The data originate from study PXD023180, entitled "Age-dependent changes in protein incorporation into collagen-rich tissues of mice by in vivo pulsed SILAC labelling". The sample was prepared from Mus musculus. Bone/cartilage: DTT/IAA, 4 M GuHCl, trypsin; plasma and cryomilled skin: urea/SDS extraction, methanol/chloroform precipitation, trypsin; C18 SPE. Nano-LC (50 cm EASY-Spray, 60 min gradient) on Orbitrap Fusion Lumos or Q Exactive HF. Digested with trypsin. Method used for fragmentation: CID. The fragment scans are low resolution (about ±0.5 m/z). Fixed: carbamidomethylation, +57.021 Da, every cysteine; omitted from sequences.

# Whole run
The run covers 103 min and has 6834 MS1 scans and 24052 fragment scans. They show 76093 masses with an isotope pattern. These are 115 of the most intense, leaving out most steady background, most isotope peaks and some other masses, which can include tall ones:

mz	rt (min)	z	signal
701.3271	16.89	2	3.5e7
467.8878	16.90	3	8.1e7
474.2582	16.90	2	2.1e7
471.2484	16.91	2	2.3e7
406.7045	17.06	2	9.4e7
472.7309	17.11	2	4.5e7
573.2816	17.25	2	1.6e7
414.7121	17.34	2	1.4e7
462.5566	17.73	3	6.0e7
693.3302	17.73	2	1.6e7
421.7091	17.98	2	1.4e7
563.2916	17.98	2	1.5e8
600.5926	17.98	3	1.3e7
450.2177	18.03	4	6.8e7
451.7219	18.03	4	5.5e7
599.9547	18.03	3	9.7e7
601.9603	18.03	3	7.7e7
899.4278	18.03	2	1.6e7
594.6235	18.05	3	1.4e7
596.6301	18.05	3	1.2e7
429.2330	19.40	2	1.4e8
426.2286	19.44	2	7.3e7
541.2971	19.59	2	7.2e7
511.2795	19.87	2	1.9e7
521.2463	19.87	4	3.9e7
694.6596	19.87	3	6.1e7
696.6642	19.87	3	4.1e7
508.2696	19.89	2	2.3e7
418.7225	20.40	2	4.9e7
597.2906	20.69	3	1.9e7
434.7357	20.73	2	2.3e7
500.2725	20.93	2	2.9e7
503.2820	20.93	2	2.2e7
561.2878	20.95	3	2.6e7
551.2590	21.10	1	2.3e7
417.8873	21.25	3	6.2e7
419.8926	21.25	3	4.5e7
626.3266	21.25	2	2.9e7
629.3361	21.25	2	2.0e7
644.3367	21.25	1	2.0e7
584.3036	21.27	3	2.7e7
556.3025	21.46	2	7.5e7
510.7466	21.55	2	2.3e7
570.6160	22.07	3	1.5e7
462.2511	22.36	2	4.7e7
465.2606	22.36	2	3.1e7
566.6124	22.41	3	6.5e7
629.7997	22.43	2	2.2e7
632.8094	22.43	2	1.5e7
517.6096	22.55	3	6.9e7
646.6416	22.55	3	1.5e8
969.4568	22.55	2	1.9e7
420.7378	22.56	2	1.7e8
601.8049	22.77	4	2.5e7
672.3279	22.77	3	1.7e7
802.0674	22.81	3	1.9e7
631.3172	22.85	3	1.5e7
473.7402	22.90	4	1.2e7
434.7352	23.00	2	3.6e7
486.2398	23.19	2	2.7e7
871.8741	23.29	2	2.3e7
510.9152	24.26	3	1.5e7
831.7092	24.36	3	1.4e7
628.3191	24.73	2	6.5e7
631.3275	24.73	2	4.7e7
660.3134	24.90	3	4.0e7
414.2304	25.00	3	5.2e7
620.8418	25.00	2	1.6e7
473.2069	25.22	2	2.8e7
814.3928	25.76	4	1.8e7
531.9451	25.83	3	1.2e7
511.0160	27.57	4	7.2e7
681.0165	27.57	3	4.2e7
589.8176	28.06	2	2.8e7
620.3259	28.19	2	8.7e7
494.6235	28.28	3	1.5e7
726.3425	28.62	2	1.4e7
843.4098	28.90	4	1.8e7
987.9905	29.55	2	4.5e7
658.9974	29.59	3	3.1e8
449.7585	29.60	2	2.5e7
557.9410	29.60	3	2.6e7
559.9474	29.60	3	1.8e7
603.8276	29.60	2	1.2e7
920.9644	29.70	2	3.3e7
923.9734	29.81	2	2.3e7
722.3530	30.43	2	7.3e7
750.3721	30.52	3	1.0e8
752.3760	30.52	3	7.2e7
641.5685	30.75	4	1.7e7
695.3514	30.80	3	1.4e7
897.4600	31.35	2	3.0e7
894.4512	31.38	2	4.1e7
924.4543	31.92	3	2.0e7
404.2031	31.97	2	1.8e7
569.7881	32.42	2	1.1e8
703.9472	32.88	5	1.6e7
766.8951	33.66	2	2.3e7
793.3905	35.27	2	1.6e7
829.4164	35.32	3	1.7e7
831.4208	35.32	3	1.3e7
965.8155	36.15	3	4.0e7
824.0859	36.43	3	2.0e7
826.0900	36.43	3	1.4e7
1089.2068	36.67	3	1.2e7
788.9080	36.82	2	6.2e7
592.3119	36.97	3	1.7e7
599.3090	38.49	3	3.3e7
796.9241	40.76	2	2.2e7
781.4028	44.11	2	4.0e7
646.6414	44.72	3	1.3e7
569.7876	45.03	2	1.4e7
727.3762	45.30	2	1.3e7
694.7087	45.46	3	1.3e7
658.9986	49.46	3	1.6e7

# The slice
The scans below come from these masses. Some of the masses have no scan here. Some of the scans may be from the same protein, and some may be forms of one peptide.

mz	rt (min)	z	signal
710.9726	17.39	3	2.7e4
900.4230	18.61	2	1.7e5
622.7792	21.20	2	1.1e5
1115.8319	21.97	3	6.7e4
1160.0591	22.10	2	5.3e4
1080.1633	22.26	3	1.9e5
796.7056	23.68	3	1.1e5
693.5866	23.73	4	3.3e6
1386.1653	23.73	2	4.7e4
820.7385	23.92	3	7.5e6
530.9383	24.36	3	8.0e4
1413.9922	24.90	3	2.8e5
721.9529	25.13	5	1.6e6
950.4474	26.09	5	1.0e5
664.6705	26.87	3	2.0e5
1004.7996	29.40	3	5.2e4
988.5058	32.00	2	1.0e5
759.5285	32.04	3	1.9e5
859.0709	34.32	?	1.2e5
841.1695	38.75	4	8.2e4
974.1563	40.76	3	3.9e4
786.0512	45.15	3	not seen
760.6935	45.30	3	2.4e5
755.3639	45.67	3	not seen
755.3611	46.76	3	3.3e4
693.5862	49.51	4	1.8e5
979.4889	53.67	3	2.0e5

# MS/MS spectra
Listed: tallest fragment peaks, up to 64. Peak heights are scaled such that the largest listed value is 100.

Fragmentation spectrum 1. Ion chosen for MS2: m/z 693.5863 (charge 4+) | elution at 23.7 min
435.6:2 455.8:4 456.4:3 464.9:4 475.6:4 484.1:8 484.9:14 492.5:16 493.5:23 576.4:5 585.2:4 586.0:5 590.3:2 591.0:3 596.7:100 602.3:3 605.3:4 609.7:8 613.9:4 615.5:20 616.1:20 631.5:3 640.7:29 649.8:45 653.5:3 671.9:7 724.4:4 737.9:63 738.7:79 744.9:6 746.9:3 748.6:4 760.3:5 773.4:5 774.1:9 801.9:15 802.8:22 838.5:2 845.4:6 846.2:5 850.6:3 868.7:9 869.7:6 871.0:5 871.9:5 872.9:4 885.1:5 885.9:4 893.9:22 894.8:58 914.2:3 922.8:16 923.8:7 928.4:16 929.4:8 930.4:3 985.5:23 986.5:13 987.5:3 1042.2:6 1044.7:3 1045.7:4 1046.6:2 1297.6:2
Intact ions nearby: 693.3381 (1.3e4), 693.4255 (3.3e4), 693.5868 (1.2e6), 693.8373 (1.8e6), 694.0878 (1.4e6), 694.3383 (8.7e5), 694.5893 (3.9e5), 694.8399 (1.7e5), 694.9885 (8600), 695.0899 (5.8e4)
Fragment assignments: 596.7: y20+++, 737.9: y16++, 649.8: b15++, 493.5: b11++, 985.5: b11, 893.9: y20++, 615.5: y21+++, 922.8: y21++, 492.5: y16+++, 928.4: b10, 801.9: y18++, 986.5: b11 13C, 929.4: b10 13C, 845.4: y19++, 773.4: y17++, 760.3: b8, 724.4: y7, 602.3: b6, 1297.6: b15
Sequence: SGDRGETGPAGPSGAP[+15.9949]GPAGARGAP[+15.9949]GPQGPR (confidence 0.20); alternatively SGDRGETGPAGPSGAPGPAGARGAP[+15.9949]GPQGP[+15.9949]R (confidence 0.05); alternatively anything else (confidence 0.75)
Positional isomers that this scan does not fully resolve.
Protein: Collagen alpha-1(III) chain (Col3a1, P08121), if the peptide is right

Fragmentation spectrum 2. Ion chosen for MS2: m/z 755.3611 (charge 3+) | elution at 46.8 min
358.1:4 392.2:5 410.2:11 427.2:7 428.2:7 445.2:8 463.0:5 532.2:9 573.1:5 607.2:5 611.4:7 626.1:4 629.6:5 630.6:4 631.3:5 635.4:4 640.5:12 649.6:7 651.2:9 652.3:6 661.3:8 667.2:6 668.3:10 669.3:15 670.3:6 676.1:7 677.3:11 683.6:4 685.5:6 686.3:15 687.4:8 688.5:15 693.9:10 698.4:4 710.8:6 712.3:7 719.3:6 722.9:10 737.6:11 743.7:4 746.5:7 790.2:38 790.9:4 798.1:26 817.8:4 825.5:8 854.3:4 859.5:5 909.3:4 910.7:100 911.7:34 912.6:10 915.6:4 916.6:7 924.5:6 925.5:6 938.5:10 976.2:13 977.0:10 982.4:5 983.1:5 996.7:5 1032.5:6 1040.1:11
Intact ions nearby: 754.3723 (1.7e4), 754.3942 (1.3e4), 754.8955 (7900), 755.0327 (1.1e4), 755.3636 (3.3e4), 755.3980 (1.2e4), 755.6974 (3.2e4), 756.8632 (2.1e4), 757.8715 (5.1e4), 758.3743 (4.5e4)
Fragment assignments: 910.7: y21++ or b21++, 790.2: y18++, 686.3: b8, 669.3: b8-NH3, 677.3: y15++, 668.3: b8-H2O, 825.5: y19++, 687.4: b8 13C, 670.3: b8-NH3 13C, 358.1: b4, 698.4: y8
Sequence: GENGSP[+15.9949]GAPGAPGHP[+15.9949]GPPGPVGPSGK (confidence 0.15); alternatively GENGSP[+15.9949]GAPGAPGHPGPP[+15.9949]GPVGPSGK (confidence 0.15); alternatively GENGSP[+15.9949]GAPGAP[+15.9949]GHPGPPGPVGPSGK (confidence 0.10); alternatively anything else (confidence 0.60)
Positional isomers that this scan does not fully resolve.
Protein: Collagen alpha-1(III) chain (Col3a1, P08121), if the peptide is right

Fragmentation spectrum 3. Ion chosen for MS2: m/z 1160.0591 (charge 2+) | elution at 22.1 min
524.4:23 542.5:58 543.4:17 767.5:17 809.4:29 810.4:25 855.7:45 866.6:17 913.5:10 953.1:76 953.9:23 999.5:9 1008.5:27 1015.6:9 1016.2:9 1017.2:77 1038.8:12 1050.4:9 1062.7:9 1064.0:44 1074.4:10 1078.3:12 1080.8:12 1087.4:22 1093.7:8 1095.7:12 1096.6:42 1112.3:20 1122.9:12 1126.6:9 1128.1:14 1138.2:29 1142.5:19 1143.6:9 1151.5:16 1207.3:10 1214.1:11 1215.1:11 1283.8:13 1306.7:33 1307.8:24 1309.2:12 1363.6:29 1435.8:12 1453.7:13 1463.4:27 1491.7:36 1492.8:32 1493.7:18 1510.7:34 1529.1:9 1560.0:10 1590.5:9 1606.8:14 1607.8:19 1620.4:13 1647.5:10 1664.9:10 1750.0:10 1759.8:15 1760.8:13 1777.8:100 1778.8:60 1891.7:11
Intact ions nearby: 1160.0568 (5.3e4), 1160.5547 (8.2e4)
Fragment assignments: 1777.8: b20, 1017.2: y23++, 953.1: y21++, 1778.8: b20 13C, 1510.7: b17, 1306.7: y15, 1492.8: y17, 809.4: b9-H2O, 1307.8: y15 13C, 524.4: y6-H2O, 1607.8: b18, 866.6: y10, 1759.8: b20-H2O, 1606.8: y18, 1453.7: b16, 1435.8: y16, 1664.9: b19, 1093.7: y13
Sequence: GNDGAP[+15.9949]GKNGERGGP[+15.9949]GGPGLP[+15.9949]GPAGK (confidence 0.65); alternatively anything else (confidence 0.35)
Protein: Collagen alpha-1(III) chain (Col3a1, P08121), if the peptide is right

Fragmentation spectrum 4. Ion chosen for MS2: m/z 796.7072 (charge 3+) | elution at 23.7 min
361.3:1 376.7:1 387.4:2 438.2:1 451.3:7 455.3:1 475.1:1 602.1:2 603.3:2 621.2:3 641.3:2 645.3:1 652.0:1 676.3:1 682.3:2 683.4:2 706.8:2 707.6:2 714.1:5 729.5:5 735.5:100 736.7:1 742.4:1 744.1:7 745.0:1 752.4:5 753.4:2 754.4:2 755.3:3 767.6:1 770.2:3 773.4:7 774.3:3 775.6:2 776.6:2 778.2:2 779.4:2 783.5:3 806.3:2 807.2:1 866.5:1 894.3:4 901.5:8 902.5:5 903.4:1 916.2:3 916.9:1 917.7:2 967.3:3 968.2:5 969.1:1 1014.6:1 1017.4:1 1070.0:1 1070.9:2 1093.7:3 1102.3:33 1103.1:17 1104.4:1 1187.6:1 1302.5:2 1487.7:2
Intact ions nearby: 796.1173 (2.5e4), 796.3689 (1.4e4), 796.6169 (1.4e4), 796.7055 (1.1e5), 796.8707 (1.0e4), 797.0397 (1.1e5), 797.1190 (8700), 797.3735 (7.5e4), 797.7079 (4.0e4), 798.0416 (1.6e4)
Fragment assignments: 1102.3: y22++, 451.3: y9++, 773.4: y7, 894.3: y18++, 967.3: y19++, 774.3: y7 13C, 755.3: y7-H2O, 806.3: b8, 641.3: b7-H2O, 387.4: y7++, 807.2: b8 13C
Sequence: GQP[+15.9949]GVM[+15.9949]GFP[+15.9949]GPKGNDGAP[+15.9949]GKNGER (confidence 0.70); alternatively anything else (confidence 0.30)
Protein: Collagen alpha-1(III) chain (Col3a1, P08121), if the peptide is right

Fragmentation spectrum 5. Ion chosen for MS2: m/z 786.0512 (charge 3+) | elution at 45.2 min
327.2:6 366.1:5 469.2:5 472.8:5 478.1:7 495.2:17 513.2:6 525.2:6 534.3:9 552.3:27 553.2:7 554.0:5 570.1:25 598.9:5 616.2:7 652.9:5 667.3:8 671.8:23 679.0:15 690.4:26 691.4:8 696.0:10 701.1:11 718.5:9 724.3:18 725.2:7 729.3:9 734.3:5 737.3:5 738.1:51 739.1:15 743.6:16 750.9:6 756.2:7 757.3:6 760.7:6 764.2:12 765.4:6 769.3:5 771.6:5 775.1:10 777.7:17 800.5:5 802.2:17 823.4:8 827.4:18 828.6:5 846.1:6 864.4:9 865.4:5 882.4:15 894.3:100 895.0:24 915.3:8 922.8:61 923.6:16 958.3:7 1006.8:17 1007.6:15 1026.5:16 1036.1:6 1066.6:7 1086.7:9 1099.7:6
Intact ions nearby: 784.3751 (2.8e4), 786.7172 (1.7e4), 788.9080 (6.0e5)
Fragment assignments: 894.3: y20++, 922.8: y21++, 738.1: y16++, 552.3: b7-H2O, 690.4: y24+++, 570.1: b7, 724.3: y7, 495.2: b6-H2O, 802.2: y18++, 1006.8: y23++, 882.4: b11, 864.4: b11-H2O or b21-H2O++, 667.3: b8, 553.2: b7-H2O 13C, 958.3: y22++, 725.2: y7 13C, 513.2: b6, 652.9: y14++
Sequence: GETGPAGPSGAP[+15.9949]GPAGARGAP[+15.9949]GPQGPR (confidence 0.35); alternatively anything else (confidence 0.65)
Protein: Collagen alpha-1(III) chain (Col3a1, P08121), if the peptide is right

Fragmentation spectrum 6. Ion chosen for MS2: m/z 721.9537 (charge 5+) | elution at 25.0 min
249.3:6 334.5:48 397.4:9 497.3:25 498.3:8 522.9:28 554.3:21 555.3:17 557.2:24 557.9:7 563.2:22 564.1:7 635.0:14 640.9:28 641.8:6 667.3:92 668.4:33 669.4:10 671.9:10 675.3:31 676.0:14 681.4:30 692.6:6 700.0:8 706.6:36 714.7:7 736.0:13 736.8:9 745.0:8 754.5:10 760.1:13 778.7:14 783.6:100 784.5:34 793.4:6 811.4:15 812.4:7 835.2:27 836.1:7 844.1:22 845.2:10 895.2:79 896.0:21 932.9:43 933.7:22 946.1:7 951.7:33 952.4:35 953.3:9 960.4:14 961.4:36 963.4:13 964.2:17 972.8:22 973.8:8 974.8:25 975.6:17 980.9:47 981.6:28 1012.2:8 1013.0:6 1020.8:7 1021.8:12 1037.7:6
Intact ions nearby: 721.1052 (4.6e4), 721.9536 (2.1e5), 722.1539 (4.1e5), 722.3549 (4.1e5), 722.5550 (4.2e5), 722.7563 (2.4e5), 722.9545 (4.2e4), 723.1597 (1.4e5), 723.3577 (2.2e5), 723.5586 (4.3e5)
Fragment assignments: 783.6: b16++, 667.3: y7, 334.5: y7++, 980.9: b32+++, 932.9: b30+++, 951.7: b31+++ or b20-H2O++, 668.4: y7 13C, 681.4: y23+++, 497.3: y5, 557.2: b6, 563.2: y19+++, 844.1: y19++, 972.8: y22++, 554.3: y6, 811.4: y9, 960.4: b20++, 754.5: y8, 745.0: b24+++, 812.4: y9 13C, 1020.8: y23++, 249.3: y5++, 793.4: y9-H2O
Sequence: GSNGIKGHRGFP[+15.9949]GNP[+15.9949]GPP[+15.9949]GSP[+15.9949]GAAGHQGAIGSP[+15.9949]GPAGPR (confidence 0.35); alternatively anything else (confidence 0.65)
Protein: Collagen alpha-1(III) chain (Col3a1, P08121), if the peptide is right

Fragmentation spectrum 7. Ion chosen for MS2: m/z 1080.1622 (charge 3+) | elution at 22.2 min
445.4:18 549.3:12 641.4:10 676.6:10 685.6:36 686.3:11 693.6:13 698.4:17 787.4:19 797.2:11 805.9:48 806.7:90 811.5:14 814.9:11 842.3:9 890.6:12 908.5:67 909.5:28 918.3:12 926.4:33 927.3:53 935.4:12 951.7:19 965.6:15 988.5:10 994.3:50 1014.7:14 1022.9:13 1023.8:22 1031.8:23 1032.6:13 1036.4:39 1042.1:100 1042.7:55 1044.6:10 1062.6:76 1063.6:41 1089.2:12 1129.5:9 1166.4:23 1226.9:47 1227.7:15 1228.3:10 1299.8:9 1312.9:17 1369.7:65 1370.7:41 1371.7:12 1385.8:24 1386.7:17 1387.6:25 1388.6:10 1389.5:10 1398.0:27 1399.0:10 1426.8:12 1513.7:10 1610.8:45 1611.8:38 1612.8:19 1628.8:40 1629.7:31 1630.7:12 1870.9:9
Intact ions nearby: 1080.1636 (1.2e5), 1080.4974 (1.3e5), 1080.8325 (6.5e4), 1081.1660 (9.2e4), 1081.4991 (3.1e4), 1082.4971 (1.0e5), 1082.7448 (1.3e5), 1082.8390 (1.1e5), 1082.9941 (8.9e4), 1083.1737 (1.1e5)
Fragment assignments: 1042.1: y35+++, 1062.6: y12, 908.5: y10, 1369.7: y15, 994.3: y33+++, 805.9: y18++, 1226.9: y27++, 1610.8: y18, 1370.7: y15 13C, 1063.6: y12 13C, 1628.8: b18, 1611.8: y18 13C, 685.6: y15++, 1629.7: b18 13C, 909.5: y10 13C, 1398.0: b31++, 1387.6: b15, 1031.8: b35+++, 1166.4: b26++, 787.4: b9, 445.4: y5, 698.4: y8, 1312.9: y29++, 965.6: y11, 811.5: y9, 1022.9: y34+++, 1089.2: b24++, 935.4: b21++, 918.3: y30+++ or y21-NH3++, 797.2: y18-H2O++, 814.9: b18++, 641.4: y7, 1388.6: b15 13C, 1044.6: y12-H2O, 1299.8: b29++, 1129.5: b12
Sequence: DGSP[+15.9949]GGKGDRGENGSP[+15.9949]GAP[+15.9949]GAP[+15.9949]GHPGPP[+15.9949]GPVGPSGK (confidence 0.30); alternatively anything else (confidence 0.70)
Protein: Collagen alpha-1(III) chain (Col3a1, P08121), if the peptide is right

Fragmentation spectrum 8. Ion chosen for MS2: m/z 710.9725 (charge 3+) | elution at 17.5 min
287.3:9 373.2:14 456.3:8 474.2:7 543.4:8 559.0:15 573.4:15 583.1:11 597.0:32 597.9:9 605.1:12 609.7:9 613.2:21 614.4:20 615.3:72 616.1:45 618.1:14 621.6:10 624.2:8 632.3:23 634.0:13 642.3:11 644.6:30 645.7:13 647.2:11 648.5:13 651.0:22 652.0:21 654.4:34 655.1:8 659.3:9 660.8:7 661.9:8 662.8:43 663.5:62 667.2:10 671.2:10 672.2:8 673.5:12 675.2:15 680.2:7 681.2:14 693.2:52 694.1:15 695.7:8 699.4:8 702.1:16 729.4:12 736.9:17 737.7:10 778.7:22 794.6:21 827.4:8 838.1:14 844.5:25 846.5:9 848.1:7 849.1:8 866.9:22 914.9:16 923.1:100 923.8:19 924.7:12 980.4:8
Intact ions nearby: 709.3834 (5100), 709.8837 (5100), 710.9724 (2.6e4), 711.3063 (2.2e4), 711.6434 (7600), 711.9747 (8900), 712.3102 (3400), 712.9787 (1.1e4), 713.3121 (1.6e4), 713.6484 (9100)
Fragment assignments: 923.1: y19++, 662.8: b14-H2O++, 644.6: y13++, 794.6: y16++, 736.9: y15++, 838.1: y17++, 287.3: b3, 659.3: b7, 846.5: y9
Sequence: DGNP[+15.9949]GSDGQP[+15.9949]GRDGSP[+15.9949]GGKGDR (confidence 0.40); alternatively anything else (confidence 0.60)
Protein: Collagen alpha-1(III) chain (Col3a1, P08121), if the peptide is right

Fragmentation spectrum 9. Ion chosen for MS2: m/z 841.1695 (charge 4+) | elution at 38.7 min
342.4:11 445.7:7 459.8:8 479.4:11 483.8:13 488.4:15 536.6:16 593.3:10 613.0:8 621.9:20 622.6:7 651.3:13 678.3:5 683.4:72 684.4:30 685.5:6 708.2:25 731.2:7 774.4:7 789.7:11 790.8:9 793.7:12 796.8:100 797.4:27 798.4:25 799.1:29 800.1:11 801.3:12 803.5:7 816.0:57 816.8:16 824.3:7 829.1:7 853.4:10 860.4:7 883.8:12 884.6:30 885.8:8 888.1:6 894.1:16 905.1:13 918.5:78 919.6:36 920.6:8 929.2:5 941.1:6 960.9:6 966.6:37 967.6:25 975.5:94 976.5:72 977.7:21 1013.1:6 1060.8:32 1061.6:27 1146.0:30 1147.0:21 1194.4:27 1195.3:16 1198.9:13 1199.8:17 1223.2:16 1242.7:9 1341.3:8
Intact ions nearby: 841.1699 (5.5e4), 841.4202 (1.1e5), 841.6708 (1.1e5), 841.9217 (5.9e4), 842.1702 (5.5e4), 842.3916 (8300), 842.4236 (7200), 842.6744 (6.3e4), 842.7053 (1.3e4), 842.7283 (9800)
Fragment assignments: 796.8: y26+++, 975.5: b11, 918.5: b10, 683.4: y7, 966.6: y10, 919.6: b10 13C, 1060.8: y23++, 684.4: y7 13C, 1146.0: y25++ or b26-H2O++, 1194.4: y26++, 967.6: y10 13C, 621.9: b14++, 894.1: b30+++, 488.4: b11++, 483.8: y10++, 1198.9: b27++, 651.3: b7, 883.8: b20++ or y19++, 342.4: y7++, 593.3: b13++, 853.4: y9 or y28+++, 1242.7: b14, 459.8: b10++, 960.9: y32+++, 941.1: b21++
Sequence: DGPRGPAGPIGPP[+15.9949]GPAGQP[+15.9949]GDKGEGGSP[+15.9949]GLP[+15.9949]GIAGPR (confidence 0.35); alternatively anything else (confidence 0.65)
Protein: Collagen alpha-1(III) chain (Col3a1, P08121), if the peptide is right

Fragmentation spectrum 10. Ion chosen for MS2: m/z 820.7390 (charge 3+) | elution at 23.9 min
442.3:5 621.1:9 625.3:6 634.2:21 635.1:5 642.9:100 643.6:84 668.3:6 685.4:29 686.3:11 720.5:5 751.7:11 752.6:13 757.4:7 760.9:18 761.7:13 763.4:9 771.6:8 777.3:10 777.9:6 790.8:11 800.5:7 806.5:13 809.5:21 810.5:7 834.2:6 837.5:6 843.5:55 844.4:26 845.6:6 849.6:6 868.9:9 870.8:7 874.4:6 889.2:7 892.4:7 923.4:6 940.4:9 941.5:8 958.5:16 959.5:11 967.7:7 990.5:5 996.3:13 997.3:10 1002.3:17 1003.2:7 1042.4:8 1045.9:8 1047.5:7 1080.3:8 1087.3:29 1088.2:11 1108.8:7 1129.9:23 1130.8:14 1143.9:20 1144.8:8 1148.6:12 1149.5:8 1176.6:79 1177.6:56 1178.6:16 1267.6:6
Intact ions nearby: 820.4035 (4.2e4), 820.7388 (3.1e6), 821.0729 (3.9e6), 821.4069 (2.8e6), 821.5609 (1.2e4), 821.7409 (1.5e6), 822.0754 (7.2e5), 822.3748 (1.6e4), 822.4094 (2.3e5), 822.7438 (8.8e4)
Fragment assignments: 642.9: y13++, 1176.6: b14, 1177.6: b14 13C, 843.5: y9, 685.4: y7, 1087.3: b25++, 844.4: y9 13C, 809.5: b18++, 1143.9: b26++, 1002.3: b23++, 958.5: y10, 959.5: y10 13C, 686.3: y7 13C, 751.7: b17++, 940.4: y10-H2O, 763.4: b9, 771.6: y16++, 1047.5: b13, 1267.6: y13-NH3, 849.6: y18++, 990.5: b12
Sequence: GGP[+15.9949]GPAGPRGVAGEP[+15.9949]GRDGTP[+15.9949]GGP[+15.9949]GIR (confidence 0.65); alternatively anything else (confidence 0.35)
Protein: Collagen alpha-1(III) chain (Col3a1, P08121), if the peptide is right

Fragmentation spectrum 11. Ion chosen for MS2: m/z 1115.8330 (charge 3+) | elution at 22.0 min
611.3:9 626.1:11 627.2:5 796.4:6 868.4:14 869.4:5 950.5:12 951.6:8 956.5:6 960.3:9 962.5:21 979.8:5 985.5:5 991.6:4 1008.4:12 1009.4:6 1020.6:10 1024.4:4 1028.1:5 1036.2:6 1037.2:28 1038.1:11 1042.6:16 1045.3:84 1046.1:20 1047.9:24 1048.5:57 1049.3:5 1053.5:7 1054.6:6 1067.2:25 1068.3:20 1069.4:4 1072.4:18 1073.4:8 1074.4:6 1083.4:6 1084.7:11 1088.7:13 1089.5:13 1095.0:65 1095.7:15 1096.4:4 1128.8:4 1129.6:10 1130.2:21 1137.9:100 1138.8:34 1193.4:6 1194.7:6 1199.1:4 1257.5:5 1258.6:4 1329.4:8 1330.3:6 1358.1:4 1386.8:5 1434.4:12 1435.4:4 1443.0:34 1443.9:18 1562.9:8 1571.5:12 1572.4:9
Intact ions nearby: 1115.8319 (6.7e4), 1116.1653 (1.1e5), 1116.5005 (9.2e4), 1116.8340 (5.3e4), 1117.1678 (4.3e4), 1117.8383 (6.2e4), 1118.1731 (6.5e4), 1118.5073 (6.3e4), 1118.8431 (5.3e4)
Fragment assignments: 1137.9: y24++, 1045.3: y22++, 1048.5: b23++, 1443.0: y31++, 1047.9: y34+++, 962.5: y31+++, 1072.4: b12, 1571.5: y34++, 950.5: y10, 626.1: y13++, 1129.6: b13, 960.3: y20++, 1073.4: b12 13C, 1329.4: y28++, 951.6: y10 13C, 1257.5: b14, 1258.6: b14 13C
Sequence: GM[+15.9949]P[+15.9949]GSP[+15.9949]GGPGNDGKP[+15.9949]GPP[+15.9949]GSQGESGRP[+15.9949]GPP[+15.9949]GPSGPR (confidence 0.15); alternatively GM[+15.9949]P[+15.9949]GSP[+15.9949]GGPGNDGKP[+15.9949]GPP[+15.9949]GSQGESGRPGP[+15.9949]P[+15.9949]GPSGPR (confidence 0.05); alternatively GM[+15.9949]P[+15.9949]GSP[+15.9949]GGPGNDGKP[+15.9949]GPP[+15.9949]GSQGESGRPGPP[+15.9949]GPSGP[+15.9949]R (confidence 0.05); alternatively GM[+15.9949]P[+15.9949]GSP[+15.9949]GGPGNDGKP[+15.9949]GPP[+15.9949]GSQGESGRPGPP[+15.9949]GP[+15.9949]SGPR (confidence 0.05); alternatively anything else (confidence 0.70)
Positional isomers that this scan does not fully resolve.
Protein: Collagen alpha-1(III) chain (Col3a1, P08121), if the peptide is right

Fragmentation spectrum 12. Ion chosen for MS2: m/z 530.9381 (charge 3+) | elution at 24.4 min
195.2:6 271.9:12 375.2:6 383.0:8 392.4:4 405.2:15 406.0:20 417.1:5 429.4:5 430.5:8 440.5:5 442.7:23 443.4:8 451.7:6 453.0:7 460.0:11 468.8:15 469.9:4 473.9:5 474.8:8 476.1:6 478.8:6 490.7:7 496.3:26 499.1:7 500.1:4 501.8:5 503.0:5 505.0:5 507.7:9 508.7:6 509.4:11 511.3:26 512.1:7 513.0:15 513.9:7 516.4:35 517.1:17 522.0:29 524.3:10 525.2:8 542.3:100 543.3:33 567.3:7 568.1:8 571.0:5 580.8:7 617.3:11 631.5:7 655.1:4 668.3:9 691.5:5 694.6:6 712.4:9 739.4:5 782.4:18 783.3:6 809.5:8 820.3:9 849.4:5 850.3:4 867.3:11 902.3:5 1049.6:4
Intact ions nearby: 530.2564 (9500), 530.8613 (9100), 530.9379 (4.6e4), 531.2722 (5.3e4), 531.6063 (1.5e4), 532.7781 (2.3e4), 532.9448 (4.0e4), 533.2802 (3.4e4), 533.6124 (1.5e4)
Fragment assignments: 542.3: y6, 516.4: b12-H2O++, 543.3: y6 13C, 496.3: b5-H2O, 782.4: b9, 468.8: b11++, 405.2: y9++, 271.9: y6++, 460.0: b11-H2O++, 524.3: y6-H2O, 668.3: b7, 712.4: y8, 568.1: y14++, 809.5: y9, 783.3: b9 13C, 1049.6: b12
Sequence: NGERGGPGGPGLP[+15.9949]GPAGK (confidence 0.70); alternatively anything else (confidence 0.30)
Protein: Collagen alpha-1(III) chain (Col3a1, P08121), if the peptide is right

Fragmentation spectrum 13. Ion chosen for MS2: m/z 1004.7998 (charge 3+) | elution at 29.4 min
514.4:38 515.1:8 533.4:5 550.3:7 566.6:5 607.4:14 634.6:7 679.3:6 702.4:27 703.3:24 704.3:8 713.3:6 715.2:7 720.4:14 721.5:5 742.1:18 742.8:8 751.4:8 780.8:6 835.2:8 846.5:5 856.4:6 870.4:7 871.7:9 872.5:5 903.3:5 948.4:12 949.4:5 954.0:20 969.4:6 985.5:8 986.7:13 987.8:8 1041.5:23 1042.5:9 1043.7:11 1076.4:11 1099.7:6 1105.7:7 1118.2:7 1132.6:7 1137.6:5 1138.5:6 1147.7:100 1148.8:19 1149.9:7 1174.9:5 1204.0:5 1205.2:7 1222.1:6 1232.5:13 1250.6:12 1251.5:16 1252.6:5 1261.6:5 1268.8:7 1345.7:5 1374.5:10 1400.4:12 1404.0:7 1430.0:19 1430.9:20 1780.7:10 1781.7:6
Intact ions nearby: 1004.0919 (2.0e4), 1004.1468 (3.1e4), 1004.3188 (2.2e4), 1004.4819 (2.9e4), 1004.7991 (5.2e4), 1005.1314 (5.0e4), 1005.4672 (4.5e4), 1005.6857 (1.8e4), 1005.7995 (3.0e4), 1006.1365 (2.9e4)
Fragment assignments: 514.4: y5, 702.4: b8-H2O, 1041.5: y11, 1430.0: y30++, 742.1: y15++, 607.4: b7, 720.4: b8, 1232.5: y26++, 986.7: b21++, 1042.5: y11 13C, 985.5: b11-NH3, 835.2: y17++, 550.3: b6, 856.4: b10-H2O, 721.5: b8 13C, 846.5: a10, 533.4: b6-NH3
Sequence: GPP[+15.9949]GPQGLPGQP[+15.9949]GTAGEP[+15.9949]GRDGNPGSDGQPGR (confidence 0.30); alternatively GPP[+15.9949]GPQGLP[+15.9949]GQPGTAGEP[+15.9949]GRDGNPGSDGQPGR (confidence 0.05); alternatively anything else (confidence 0.65)
Positional isomers that this scan does not fully resolve.
Protein: Collagen alpha-1(III) chain (Col3a1, P08121), if the peptide is right

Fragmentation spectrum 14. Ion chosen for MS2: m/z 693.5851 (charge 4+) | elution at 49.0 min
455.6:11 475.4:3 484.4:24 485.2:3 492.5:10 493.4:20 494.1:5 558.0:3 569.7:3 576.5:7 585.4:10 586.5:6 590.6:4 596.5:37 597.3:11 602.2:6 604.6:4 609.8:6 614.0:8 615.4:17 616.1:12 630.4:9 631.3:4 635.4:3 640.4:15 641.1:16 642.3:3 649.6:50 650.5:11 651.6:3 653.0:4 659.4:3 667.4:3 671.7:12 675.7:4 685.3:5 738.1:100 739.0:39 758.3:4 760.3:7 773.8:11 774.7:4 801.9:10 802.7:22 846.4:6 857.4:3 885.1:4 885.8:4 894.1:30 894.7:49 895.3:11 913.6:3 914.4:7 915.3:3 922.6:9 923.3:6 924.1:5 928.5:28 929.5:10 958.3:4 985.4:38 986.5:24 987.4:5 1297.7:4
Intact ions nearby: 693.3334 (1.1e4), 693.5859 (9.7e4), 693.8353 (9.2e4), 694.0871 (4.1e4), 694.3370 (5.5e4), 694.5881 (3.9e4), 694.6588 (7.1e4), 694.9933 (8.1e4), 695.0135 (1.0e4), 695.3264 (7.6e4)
Fragment assignments: 738.1: y16++, 649.6: b15++, 985.4: b11, 596.5: y20+++, 894.1: y20++, 928.5: b10, 986.5: b11 13C, 493.4: b11++, 615.4: y21+++, 640.4: b15-H2O++, 671.7: y23+++, 773.8: y17++ or b18-H2O++, 929.5: b10 13C, 801.9: y18++, 585.4: b13++, 492.5: y16+++, 922.6: y21++, 614.0: b14++, 760.3: b8, 602.2: b6, 685.3: b7-H2O, 1297.7: b15, 653.0: y14++, 857.4: b9
Sequence: SGDRGETGPAGPSGAP[+15.9949]GPAGARGAP[+15.9949]GPQGPR (confidence 0.25); alternatively anything else (confidence 0.75)
Protein: Collagen alpha-1(III) chain (Col3a1, P08121), if the peptide is right

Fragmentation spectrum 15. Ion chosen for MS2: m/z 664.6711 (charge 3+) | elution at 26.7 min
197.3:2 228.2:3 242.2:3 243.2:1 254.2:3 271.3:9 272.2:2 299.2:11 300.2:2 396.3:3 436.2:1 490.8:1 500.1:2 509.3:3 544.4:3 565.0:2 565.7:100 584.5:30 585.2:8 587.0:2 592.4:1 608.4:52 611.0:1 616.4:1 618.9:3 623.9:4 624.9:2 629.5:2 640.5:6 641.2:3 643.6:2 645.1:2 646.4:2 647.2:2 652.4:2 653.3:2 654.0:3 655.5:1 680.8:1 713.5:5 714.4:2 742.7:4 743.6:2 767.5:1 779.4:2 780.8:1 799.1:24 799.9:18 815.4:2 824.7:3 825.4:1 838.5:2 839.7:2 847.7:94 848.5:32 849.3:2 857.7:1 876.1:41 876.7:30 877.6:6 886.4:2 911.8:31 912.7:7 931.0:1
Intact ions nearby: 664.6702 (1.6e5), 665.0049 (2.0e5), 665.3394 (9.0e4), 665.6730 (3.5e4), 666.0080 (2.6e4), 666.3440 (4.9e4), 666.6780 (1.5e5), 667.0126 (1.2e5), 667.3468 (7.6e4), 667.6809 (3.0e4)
Fragment assignments: 565.7: y17+++, 847.7: y17++, 608.4: y19+++, 876.1: y18++, 911.8: y19++, 584.5: y18+++, 799.1: y16++, 299.2: b4, 271.3: a4, 640.5: y13++, 713.5: b8, 742.7: y15++, 396.3: b5, 509.3: b6, 714.4: b8 13C
Sequence: GLAGPP[+15.9949]GM[+15.9949]PGPRGSP[+15.9949]GP[+15.9949]QGIK (confidence 0.25); alternatively GLAGPP[+15.9949]GM[+15.9949]P[+15.9949]GPRGSP[+15.9949]GPQGIK (confidence 0.25); alternatively GLAGPP[+15.9949]GM[+15.9949]P[+15.9949]GP[+15.9949]RGSPGPQGIK (confidence 0.10); alternatively GLAGPP[+15.9949]GMP[+15.9949]GPRGSP[+15.9949]GP[+15.9949]QGIK (confidence 0.05); alternatively anything else (confidence 0.35)
Positional isomers that this scan does not fully resolve.
Protein: Collagen alpha-1(III) chain (Col3a1, P08121), if the peptide is right

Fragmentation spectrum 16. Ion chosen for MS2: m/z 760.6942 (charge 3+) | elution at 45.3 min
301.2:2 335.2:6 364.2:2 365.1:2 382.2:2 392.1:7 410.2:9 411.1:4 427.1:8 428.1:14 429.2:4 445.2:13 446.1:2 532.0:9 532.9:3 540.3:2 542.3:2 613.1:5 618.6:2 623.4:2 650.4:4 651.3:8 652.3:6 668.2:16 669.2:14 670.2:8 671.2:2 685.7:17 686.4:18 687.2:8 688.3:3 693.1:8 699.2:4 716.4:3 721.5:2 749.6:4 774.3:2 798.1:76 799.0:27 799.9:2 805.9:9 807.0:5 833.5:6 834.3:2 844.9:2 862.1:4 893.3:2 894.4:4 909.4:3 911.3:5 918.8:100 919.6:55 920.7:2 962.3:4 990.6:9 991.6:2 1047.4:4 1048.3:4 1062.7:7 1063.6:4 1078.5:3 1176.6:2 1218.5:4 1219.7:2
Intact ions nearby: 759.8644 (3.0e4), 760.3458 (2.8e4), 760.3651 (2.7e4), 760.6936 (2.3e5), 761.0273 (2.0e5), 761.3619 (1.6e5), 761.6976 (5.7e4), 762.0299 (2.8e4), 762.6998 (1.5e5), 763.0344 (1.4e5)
Fragment assignments: nothing assigned
Sequence: no reliable match

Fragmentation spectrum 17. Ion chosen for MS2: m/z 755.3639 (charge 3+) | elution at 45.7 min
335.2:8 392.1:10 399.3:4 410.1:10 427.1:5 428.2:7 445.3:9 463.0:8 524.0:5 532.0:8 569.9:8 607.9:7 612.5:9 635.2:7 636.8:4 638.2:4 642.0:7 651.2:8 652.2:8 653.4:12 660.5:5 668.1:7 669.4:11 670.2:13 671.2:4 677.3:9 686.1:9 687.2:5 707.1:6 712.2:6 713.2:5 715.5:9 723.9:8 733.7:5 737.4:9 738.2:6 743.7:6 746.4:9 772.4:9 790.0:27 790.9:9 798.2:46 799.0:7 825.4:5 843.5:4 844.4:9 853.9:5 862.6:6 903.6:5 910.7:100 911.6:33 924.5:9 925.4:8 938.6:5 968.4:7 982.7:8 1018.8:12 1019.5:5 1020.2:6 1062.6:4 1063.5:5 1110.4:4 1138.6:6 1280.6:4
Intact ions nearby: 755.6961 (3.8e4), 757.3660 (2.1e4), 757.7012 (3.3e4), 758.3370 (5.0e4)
Fragment assignments: 910.7: y21++ or b21++, 790.0: y18++, 669.4: b8-NH3, 445.3: y5 or b5, 677.3: y15++, 982.7: y23++, 532.0: y12++, 853.9: y20++, 825.4: y19++, 1062.6: y12
Sequence: GENGSP[+15.9949]GAPGAPGHP[+15.9949]GPPGPVGPSGK (confidence 0.10); alternatively GENGSP[+15.9949]GAPGAPGHPGPP[+15.9949]GPVGPSGK (confidence 0.10); alternatively GENGSPGAP[+15.9949]GAPGHP[+15.9949]GPPGPVGPSGK (confidence 0.05); alternatively GENGSPGAP[+15.9949]GAPGHPGPP[+15.9949]GPVGPSGK (confidence 0.05); alternatively anything else (confidence 0.70)
Positional isomers that this scan does not fully resolve.
Protein: Collagen alpha-1(III) chain (Col3a1, P08121), if the peptide is right

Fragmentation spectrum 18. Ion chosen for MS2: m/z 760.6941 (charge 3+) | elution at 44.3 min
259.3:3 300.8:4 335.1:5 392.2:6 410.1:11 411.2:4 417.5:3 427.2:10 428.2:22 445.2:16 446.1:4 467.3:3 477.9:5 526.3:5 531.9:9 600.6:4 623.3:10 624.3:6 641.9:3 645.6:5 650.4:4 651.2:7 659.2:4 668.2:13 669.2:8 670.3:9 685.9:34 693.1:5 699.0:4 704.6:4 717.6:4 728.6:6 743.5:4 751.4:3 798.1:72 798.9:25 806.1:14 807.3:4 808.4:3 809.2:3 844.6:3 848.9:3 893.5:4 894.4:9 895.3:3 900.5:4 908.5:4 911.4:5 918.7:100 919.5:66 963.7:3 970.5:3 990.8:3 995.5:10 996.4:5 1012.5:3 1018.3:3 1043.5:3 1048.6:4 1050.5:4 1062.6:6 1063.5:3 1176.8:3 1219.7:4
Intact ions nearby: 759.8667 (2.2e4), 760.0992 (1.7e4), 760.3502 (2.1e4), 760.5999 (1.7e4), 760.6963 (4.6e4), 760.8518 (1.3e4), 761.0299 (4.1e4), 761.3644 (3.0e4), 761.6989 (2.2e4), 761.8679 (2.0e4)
Fragment assignments: 918.7: y21++ or b21++, 798.1: y18++, 428.2: y5-NH3 or b5-NH3, 445.2: y5 or b5, 668.2: b8-H2O, 995.5: b23++, 623.3: y7-H2O, 427.2: b5-H2O or y5-H2O, 894.4: b11-NH3, 531.9: y12++, 1062.6: y12, 911.4: b11, 908.5: y10, 895.3: b11-NH3 13C
Sequence: GENGSP[+15.9949]GAPGAP[+15.9949]GHPGPP[+15.9949]GPVGPSGK (confidence 0.25); alternatively GENGSP[+15.9949]GAPGAP[+15.9949]GHP[+15.9949]GPPGPVGPSGK (confidence 0.05); alternatively anything else (confidence 0.70)
Positional isomers that this scan does not fully resolve.
Protein: Collagen alpha-1(III) chain (Col3a1, P08121), if the peptide is right

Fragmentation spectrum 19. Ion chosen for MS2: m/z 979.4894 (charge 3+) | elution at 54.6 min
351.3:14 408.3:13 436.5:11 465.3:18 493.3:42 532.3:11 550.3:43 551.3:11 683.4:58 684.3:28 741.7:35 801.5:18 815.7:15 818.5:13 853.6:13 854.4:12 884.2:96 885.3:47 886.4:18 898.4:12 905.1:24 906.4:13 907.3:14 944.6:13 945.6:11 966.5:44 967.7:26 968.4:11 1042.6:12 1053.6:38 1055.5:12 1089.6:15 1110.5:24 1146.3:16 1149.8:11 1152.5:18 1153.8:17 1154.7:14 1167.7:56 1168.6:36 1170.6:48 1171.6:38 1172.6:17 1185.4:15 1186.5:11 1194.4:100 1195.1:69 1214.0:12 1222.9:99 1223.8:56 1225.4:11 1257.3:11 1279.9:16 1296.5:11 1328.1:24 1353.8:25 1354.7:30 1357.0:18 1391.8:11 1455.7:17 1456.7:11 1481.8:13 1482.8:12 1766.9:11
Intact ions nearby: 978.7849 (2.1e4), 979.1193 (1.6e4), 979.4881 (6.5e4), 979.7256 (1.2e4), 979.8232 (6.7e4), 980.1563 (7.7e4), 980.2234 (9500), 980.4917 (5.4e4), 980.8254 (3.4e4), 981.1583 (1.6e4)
Fragment assignments: 1194.4: y26++, 1222.9: y27++, 884.2: y19++, 683.4: y7, 1167.7: y13, 1170.6: b14, 966.5: y10, 550.3: b7, 493.3: b6, 1171.6: b14 13C, 1053.6: y11, 1168.6: y13 13C, 741.7: y16++, 684.3: y7 13C, 967.7: y10 13C, 1353.8: y15, 1110.5: y12, 1328.1: y29++, 465.3: a6, 1152.5: b14-H2O, 1455.7: b17, 815.7: y27+++, 818.5: y18-H2O++, 1481.8: y16, 1482.8: y16 13C, 1042.6: b13, 1456.7: b17 13C, 1766.9: y19, 1296.5: y14, 532.3: b7-H2O, 1391.8: y31++, 551.3: b7 13C
Sequence: GPAGPIGPP[+15.9949]GPAGQP[+15.9949]GDKGEGGSP[+15.9949]GLP[+15.9949]GIAGPR (confidence 0.30); alternatively GPAGPIGPPGP[+15.9949]AGQP[+15.9949]GDKGEGGSP[+15.9949]GLP[+15.9949]GIAGPR (confidence 0.05); alternatively anything else (confidence 0.65)
Positional isomers that this scan does not fully resolve.
Protein: Collagen alpha-1(III) chain (Col3a1, P08121), if the peptide is right

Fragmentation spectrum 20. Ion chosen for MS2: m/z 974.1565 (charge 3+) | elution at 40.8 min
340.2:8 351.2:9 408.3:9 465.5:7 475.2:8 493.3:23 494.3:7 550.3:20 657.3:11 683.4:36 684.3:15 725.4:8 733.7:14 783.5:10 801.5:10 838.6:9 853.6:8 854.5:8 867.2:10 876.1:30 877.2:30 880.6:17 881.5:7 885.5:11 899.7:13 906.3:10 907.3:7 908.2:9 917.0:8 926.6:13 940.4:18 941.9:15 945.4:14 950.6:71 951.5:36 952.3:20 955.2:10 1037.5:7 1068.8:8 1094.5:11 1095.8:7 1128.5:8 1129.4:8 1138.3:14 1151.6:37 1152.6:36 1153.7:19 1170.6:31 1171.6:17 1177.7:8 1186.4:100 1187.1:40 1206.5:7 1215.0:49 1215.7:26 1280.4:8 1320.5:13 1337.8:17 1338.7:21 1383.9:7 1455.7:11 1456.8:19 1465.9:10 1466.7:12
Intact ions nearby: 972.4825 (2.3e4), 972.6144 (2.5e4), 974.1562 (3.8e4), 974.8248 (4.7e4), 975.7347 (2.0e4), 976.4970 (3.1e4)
Fragment assignments: 1186.4: y26++, 950.6: y10, 1215.0: y27++, 1151.6: y13, 951.5: y10 13C, 683.4: y7, 1170.6: b14, 876.1: y19++, 493.3: b6, 550.3: b7, 940.4: y20++, 1337.8: y15, 1171.6: b14 13C, 684.3: y7 13C, 733.7: y16++, 1455.7: b17, 885.5: b20++, 1094.5: y12, 1465.9: y16, 783.5: b18-H2O++, 867.2: y19-H2O++, 955.2: y32+++, 853.6: y9, 1037.5: y11, 1383.9: y31++, 494.3: b6 13C
Sequence: GPAGPIGPP[+15.9949]GPAGQP[+15.9949]GDKGEGGSPGLP[+15.9949]GIAGPR (confidence 0.25); alternatively GPAGPIGPPGP[+15.9949]AGQP[+15.9949]GDKGEGGSPGLP[+15.9949]GIAGPR (confidence 0.10); alternatively anything else (confidence 0.65)
Positional isomers that this scan does not fully resolve.
Protein: Collagen alpha-1(III) chain (Col3a1, P08121), if the peptide is right

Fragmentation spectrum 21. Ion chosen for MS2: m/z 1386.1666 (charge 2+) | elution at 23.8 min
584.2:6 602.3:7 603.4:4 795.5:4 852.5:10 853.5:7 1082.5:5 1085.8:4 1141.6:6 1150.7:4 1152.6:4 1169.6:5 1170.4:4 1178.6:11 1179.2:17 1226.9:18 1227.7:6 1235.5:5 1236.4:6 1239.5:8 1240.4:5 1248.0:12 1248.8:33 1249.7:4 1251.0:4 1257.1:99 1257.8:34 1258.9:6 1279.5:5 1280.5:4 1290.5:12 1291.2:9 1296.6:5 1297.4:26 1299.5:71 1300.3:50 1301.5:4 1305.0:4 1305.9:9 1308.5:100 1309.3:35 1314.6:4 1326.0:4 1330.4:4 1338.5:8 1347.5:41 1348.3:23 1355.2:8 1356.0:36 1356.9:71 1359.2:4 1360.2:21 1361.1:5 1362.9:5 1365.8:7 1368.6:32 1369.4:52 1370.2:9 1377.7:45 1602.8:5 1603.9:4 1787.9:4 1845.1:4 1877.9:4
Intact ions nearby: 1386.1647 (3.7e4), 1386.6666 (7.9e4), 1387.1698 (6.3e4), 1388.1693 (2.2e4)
Fragment assignments: 1257.1: y28++, 1299.5: b30++, 1297.4: b15, 1226.9: b14, 1248.0: y28-H2O++, 1178.6: y27++, 852.5: y9, 602.3: b6, 853.5: y9 13C, 584.2: b6-H2O, 1141.6: a13, 1279.5: b15-H2O, 1169.6: b13, 1082.5: b12, 1602.8: y18, 1152.6: b13-NH3, 603.4: b6 13C, 795.5: y8, 1603.9: y18 13C, 1085.8: y25++
Sequence: SGDRGETGPAGPSGAP[+15.9949]GPAGARGAP[+15.9949]GPQGPR (confidence 0.25); alternatively anything else (confidence 0.75)
Protein: Collagen alpha-1(III) chain (Col3a1, P08121), if the peptide is right

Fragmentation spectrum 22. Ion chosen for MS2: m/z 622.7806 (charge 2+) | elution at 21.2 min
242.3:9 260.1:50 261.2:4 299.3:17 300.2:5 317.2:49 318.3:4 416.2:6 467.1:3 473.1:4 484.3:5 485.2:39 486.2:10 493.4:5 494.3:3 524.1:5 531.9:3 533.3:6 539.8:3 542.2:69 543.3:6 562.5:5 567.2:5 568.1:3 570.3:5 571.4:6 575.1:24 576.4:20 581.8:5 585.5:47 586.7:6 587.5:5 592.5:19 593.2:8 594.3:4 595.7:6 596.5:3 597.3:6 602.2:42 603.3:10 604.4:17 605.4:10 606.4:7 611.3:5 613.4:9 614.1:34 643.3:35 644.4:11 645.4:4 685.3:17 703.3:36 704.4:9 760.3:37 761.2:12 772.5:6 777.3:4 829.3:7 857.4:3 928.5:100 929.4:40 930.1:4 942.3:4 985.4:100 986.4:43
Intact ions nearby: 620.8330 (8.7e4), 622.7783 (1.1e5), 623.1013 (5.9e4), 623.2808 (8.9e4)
Fragment assignments: 928.5: b10, 985.4: y11 or b11, 542.2: y7, 260.1: y3, 317.2: y4, 585.5: b13++, 602.2: b6, 929.4: b10 13C, 485.2: y6, 760.3: b8, 703.3: b7, 643.3: y8, 614.1: p-H2O++, 685.3: b7-H2O, 761.2: b8 13C, 644.4: y8 13C, 603.3: b6 13C, 486.2: y6 13C, 704.4: b7 13C, 543.3: y7 13C, 416.2: b4, 473.1: b5, 467.1: y6-H2O, 857.4: b9
Sequence: SGDRGETGPAGPSG (confidence 0.99)
Protein: Collagen alpha-1(III) chain (Col3a1, P08121)

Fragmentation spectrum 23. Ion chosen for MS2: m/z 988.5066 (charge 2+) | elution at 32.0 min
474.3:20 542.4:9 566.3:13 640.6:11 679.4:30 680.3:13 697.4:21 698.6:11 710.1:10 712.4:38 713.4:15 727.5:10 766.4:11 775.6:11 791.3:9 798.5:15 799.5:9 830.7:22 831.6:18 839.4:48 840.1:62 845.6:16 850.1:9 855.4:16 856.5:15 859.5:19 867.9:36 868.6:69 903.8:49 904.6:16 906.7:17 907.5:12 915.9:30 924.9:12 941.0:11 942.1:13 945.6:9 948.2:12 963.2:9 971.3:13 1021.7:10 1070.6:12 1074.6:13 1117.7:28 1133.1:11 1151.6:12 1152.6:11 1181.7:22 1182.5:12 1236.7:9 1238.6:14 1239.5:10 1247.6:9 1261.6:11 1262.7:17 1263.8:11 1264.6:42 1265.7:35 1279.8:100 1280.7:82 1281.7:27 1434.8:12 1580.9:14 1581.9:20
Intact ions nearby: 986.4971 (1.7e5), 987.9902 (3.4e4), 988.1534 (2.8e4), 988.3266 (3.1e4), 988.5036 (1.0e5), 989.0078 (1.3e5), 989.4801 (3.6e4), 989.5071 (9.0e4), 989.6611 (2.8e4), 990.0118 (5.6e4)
Fragment assignments: 1279.8: y13, 1280.7: y13 13C, 903.8: y19++, 839.4: y17++ or y9-NH3, 1264.6: b14, 712.4: y7, 867.9: y18++, 1265.7: b14 13C, 915.9: b20++, 679.4: b8-H2O, 830.7: b18++ or y17-H2O++, 697.4: b8, 1262.7: y13-NH3, 713.4: y7 13C, 1580.9: y16, 566.3: b7, 680.3: b8-H2O 13C, 1434.8: b16, 698.6: b8 13C, 1263.8: y13-NH3 13C, 766.4: a9 or b17++, 640.6: y13++, 542.4: y5, 791.3: y16++, 1247.6: b14-NH3
Sequence: GLAGPP[+15.9949]GMPGP[+15.9949]RGSP[+15.9949]GPQGIK (confidence 0.60); alternatively GLAGPP[+15.9949]GMP[+15.9949]GPRGSP[+15.9949]GPQGIK (confidence 0.05); alternatively anything else (confidence 0.35)
Positional isomers that this scan does not fully resolve.
Protein: Collagen alpha-1(III) chain (Col3a1, P08121), if the peptide is right

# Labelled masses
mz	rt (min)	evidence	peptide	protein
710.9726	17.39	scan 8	DGNP[+15.9949]GSDGQP[+15.9949]GRDGSP[+15.9949]GGKGDR (only a guess)	Col3a1, if the peptide is right
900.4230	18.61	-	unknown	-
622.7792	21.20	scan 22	SGDRGETGPAGPSG	Col3a1
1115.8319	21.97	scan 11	GM[+15.9949]P[+15.9949]GSP[+15.9949]GGPGNDGKP[+15.9949]GPP[+15.9949]GSQGESGRP[+15.9949]GPP[+15.9949]GPSGPR (only a guess)	Col3a1, if the peptide is right
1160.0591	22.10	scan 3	GNDGAP[+15.9949]GKNGERGGP[+15.9949]GGPGLP[+15.9949]GPAGK (uncertain)	Col3a1, if the peptide is right
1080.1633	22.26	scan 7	DGSP[+15.9949]GGKGDRGENGSP[+15.9949]GAP[+15.9949]GAP[+15.9949]GHPGPP[+15.9949]GPVGPSGK (only a guess)	Col3a1, if the peptide is right
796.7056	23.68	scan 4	GQP[+15.9949]GVM[+15.9949]GFP[+15.9949]GPKGNDGAP[+15.9949]GKNGER (uncertain)	Col3a1, if the peptide is right
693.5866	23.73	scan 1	SGDRGETGPAGPSGAP[+15.9949]GPAGARGAP[+15.9949]GPQGPR (only a guess)	Col3a1, if the peptide is right
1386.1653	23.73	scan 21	SGDRGETGPAGPSGAP[+15.9949]GPAGARGAP[+15.9949]GPQGPR (only a guess)	Col3a1, if the peptide is right
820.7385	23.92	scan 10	GGP[+15.9949]GPAGPRGVAGEP[+15.9949]GRDGTP[+15.9949]GGP[+15.9949]GIR (uncertain)	Col3a1, if the peptide is right
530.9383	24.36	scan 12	NGERGGPGGPGLP[+15.9949]GPAGK (uncertain)	Col3a1, if the peptide is right
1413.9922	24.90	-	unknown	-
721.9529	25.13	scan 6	GSNGIKGHRGFP[+15.9949]GNP[+15.9949]GPP[+15.9949]GSP[+15.9949]GAAGHQGAIGSP[+15.9949]GPAGPR (only a guess)	Col3a1, if the peptide is right
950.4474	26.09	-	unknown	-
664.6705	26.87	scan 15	GLAGPP[+15.9949]GM[+15.9949]PGPRGSP[+15.9949]GP[+15.9949]QGIK (only a guess)	Col3a1, if the peptide is right
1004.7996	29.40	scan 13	GPP[+15.9949]GPQGLPGQP[+15.9949]GTAGEP[+15.9949]GRDGNPGSDGQPGR (only a guess)	Col3a1, if the peptide is right
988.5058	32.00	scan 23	GLAGPP[+15.9949]GMPGP[+15.9949]RGSP[+15.9949]GPQGIK (uncertain)	Col3a1, if the peptide is right
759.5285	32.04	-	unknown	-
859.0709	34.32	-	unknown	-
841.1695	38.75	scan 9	DGPRGPAGPIGPP[+15.9949]GPAGQP[+15.9949]GDKGEGGSP[+15.9949]GLP[+15.9949]GIAGPR (only a guess)	Col3a1, if the peptide is right
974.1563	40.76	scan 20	GPAGPIGPP[+15.9949]GPAGQP[+15.9949]GDKGEGGSPGLP[+15.9949]GIAGPR (only a guess)	Col3a1, if the peptide is right
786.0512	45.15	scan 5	GETGPAGPSGAP[+15.9949]GPAGARGAP[+15.9949]GPQGPR (only a guess)	Col3a1, if the peptide is right
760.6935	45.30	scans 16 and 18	GENGSP[+15.9949]GAPGAP[+15.9949]GHPGPP[+15.9949]GPVGPSGK (only a guess)	Col3a1, if the peptide is right
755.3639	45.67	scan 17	GENGSP[+15.9949]GAPGAPGHP[+15.9949]GPPGPVGPSGK (only a guess)	Col3a1, if the peptide is right
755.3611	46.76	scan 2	GENGSP[+15.9949]GAPGAPGHP[+15.9949]GPPGPVGPSGK (only a guess)	Col3a1, if the peptide is right
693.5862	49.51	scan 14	SGDRGETGPAGPSGAP[+15.9949]GPAGARGAP[+15.9949]GPQGPR (only a guess)	Col3a1, if the peptide is right
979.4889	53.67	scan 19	GPAGPIGPP[+15.9949]GPAGQP[+15.9949]GDKGEGGSP[+15.9949]GLP[+15.9949]GIAGPR (only a guess)	Col3a1, if the peptide is right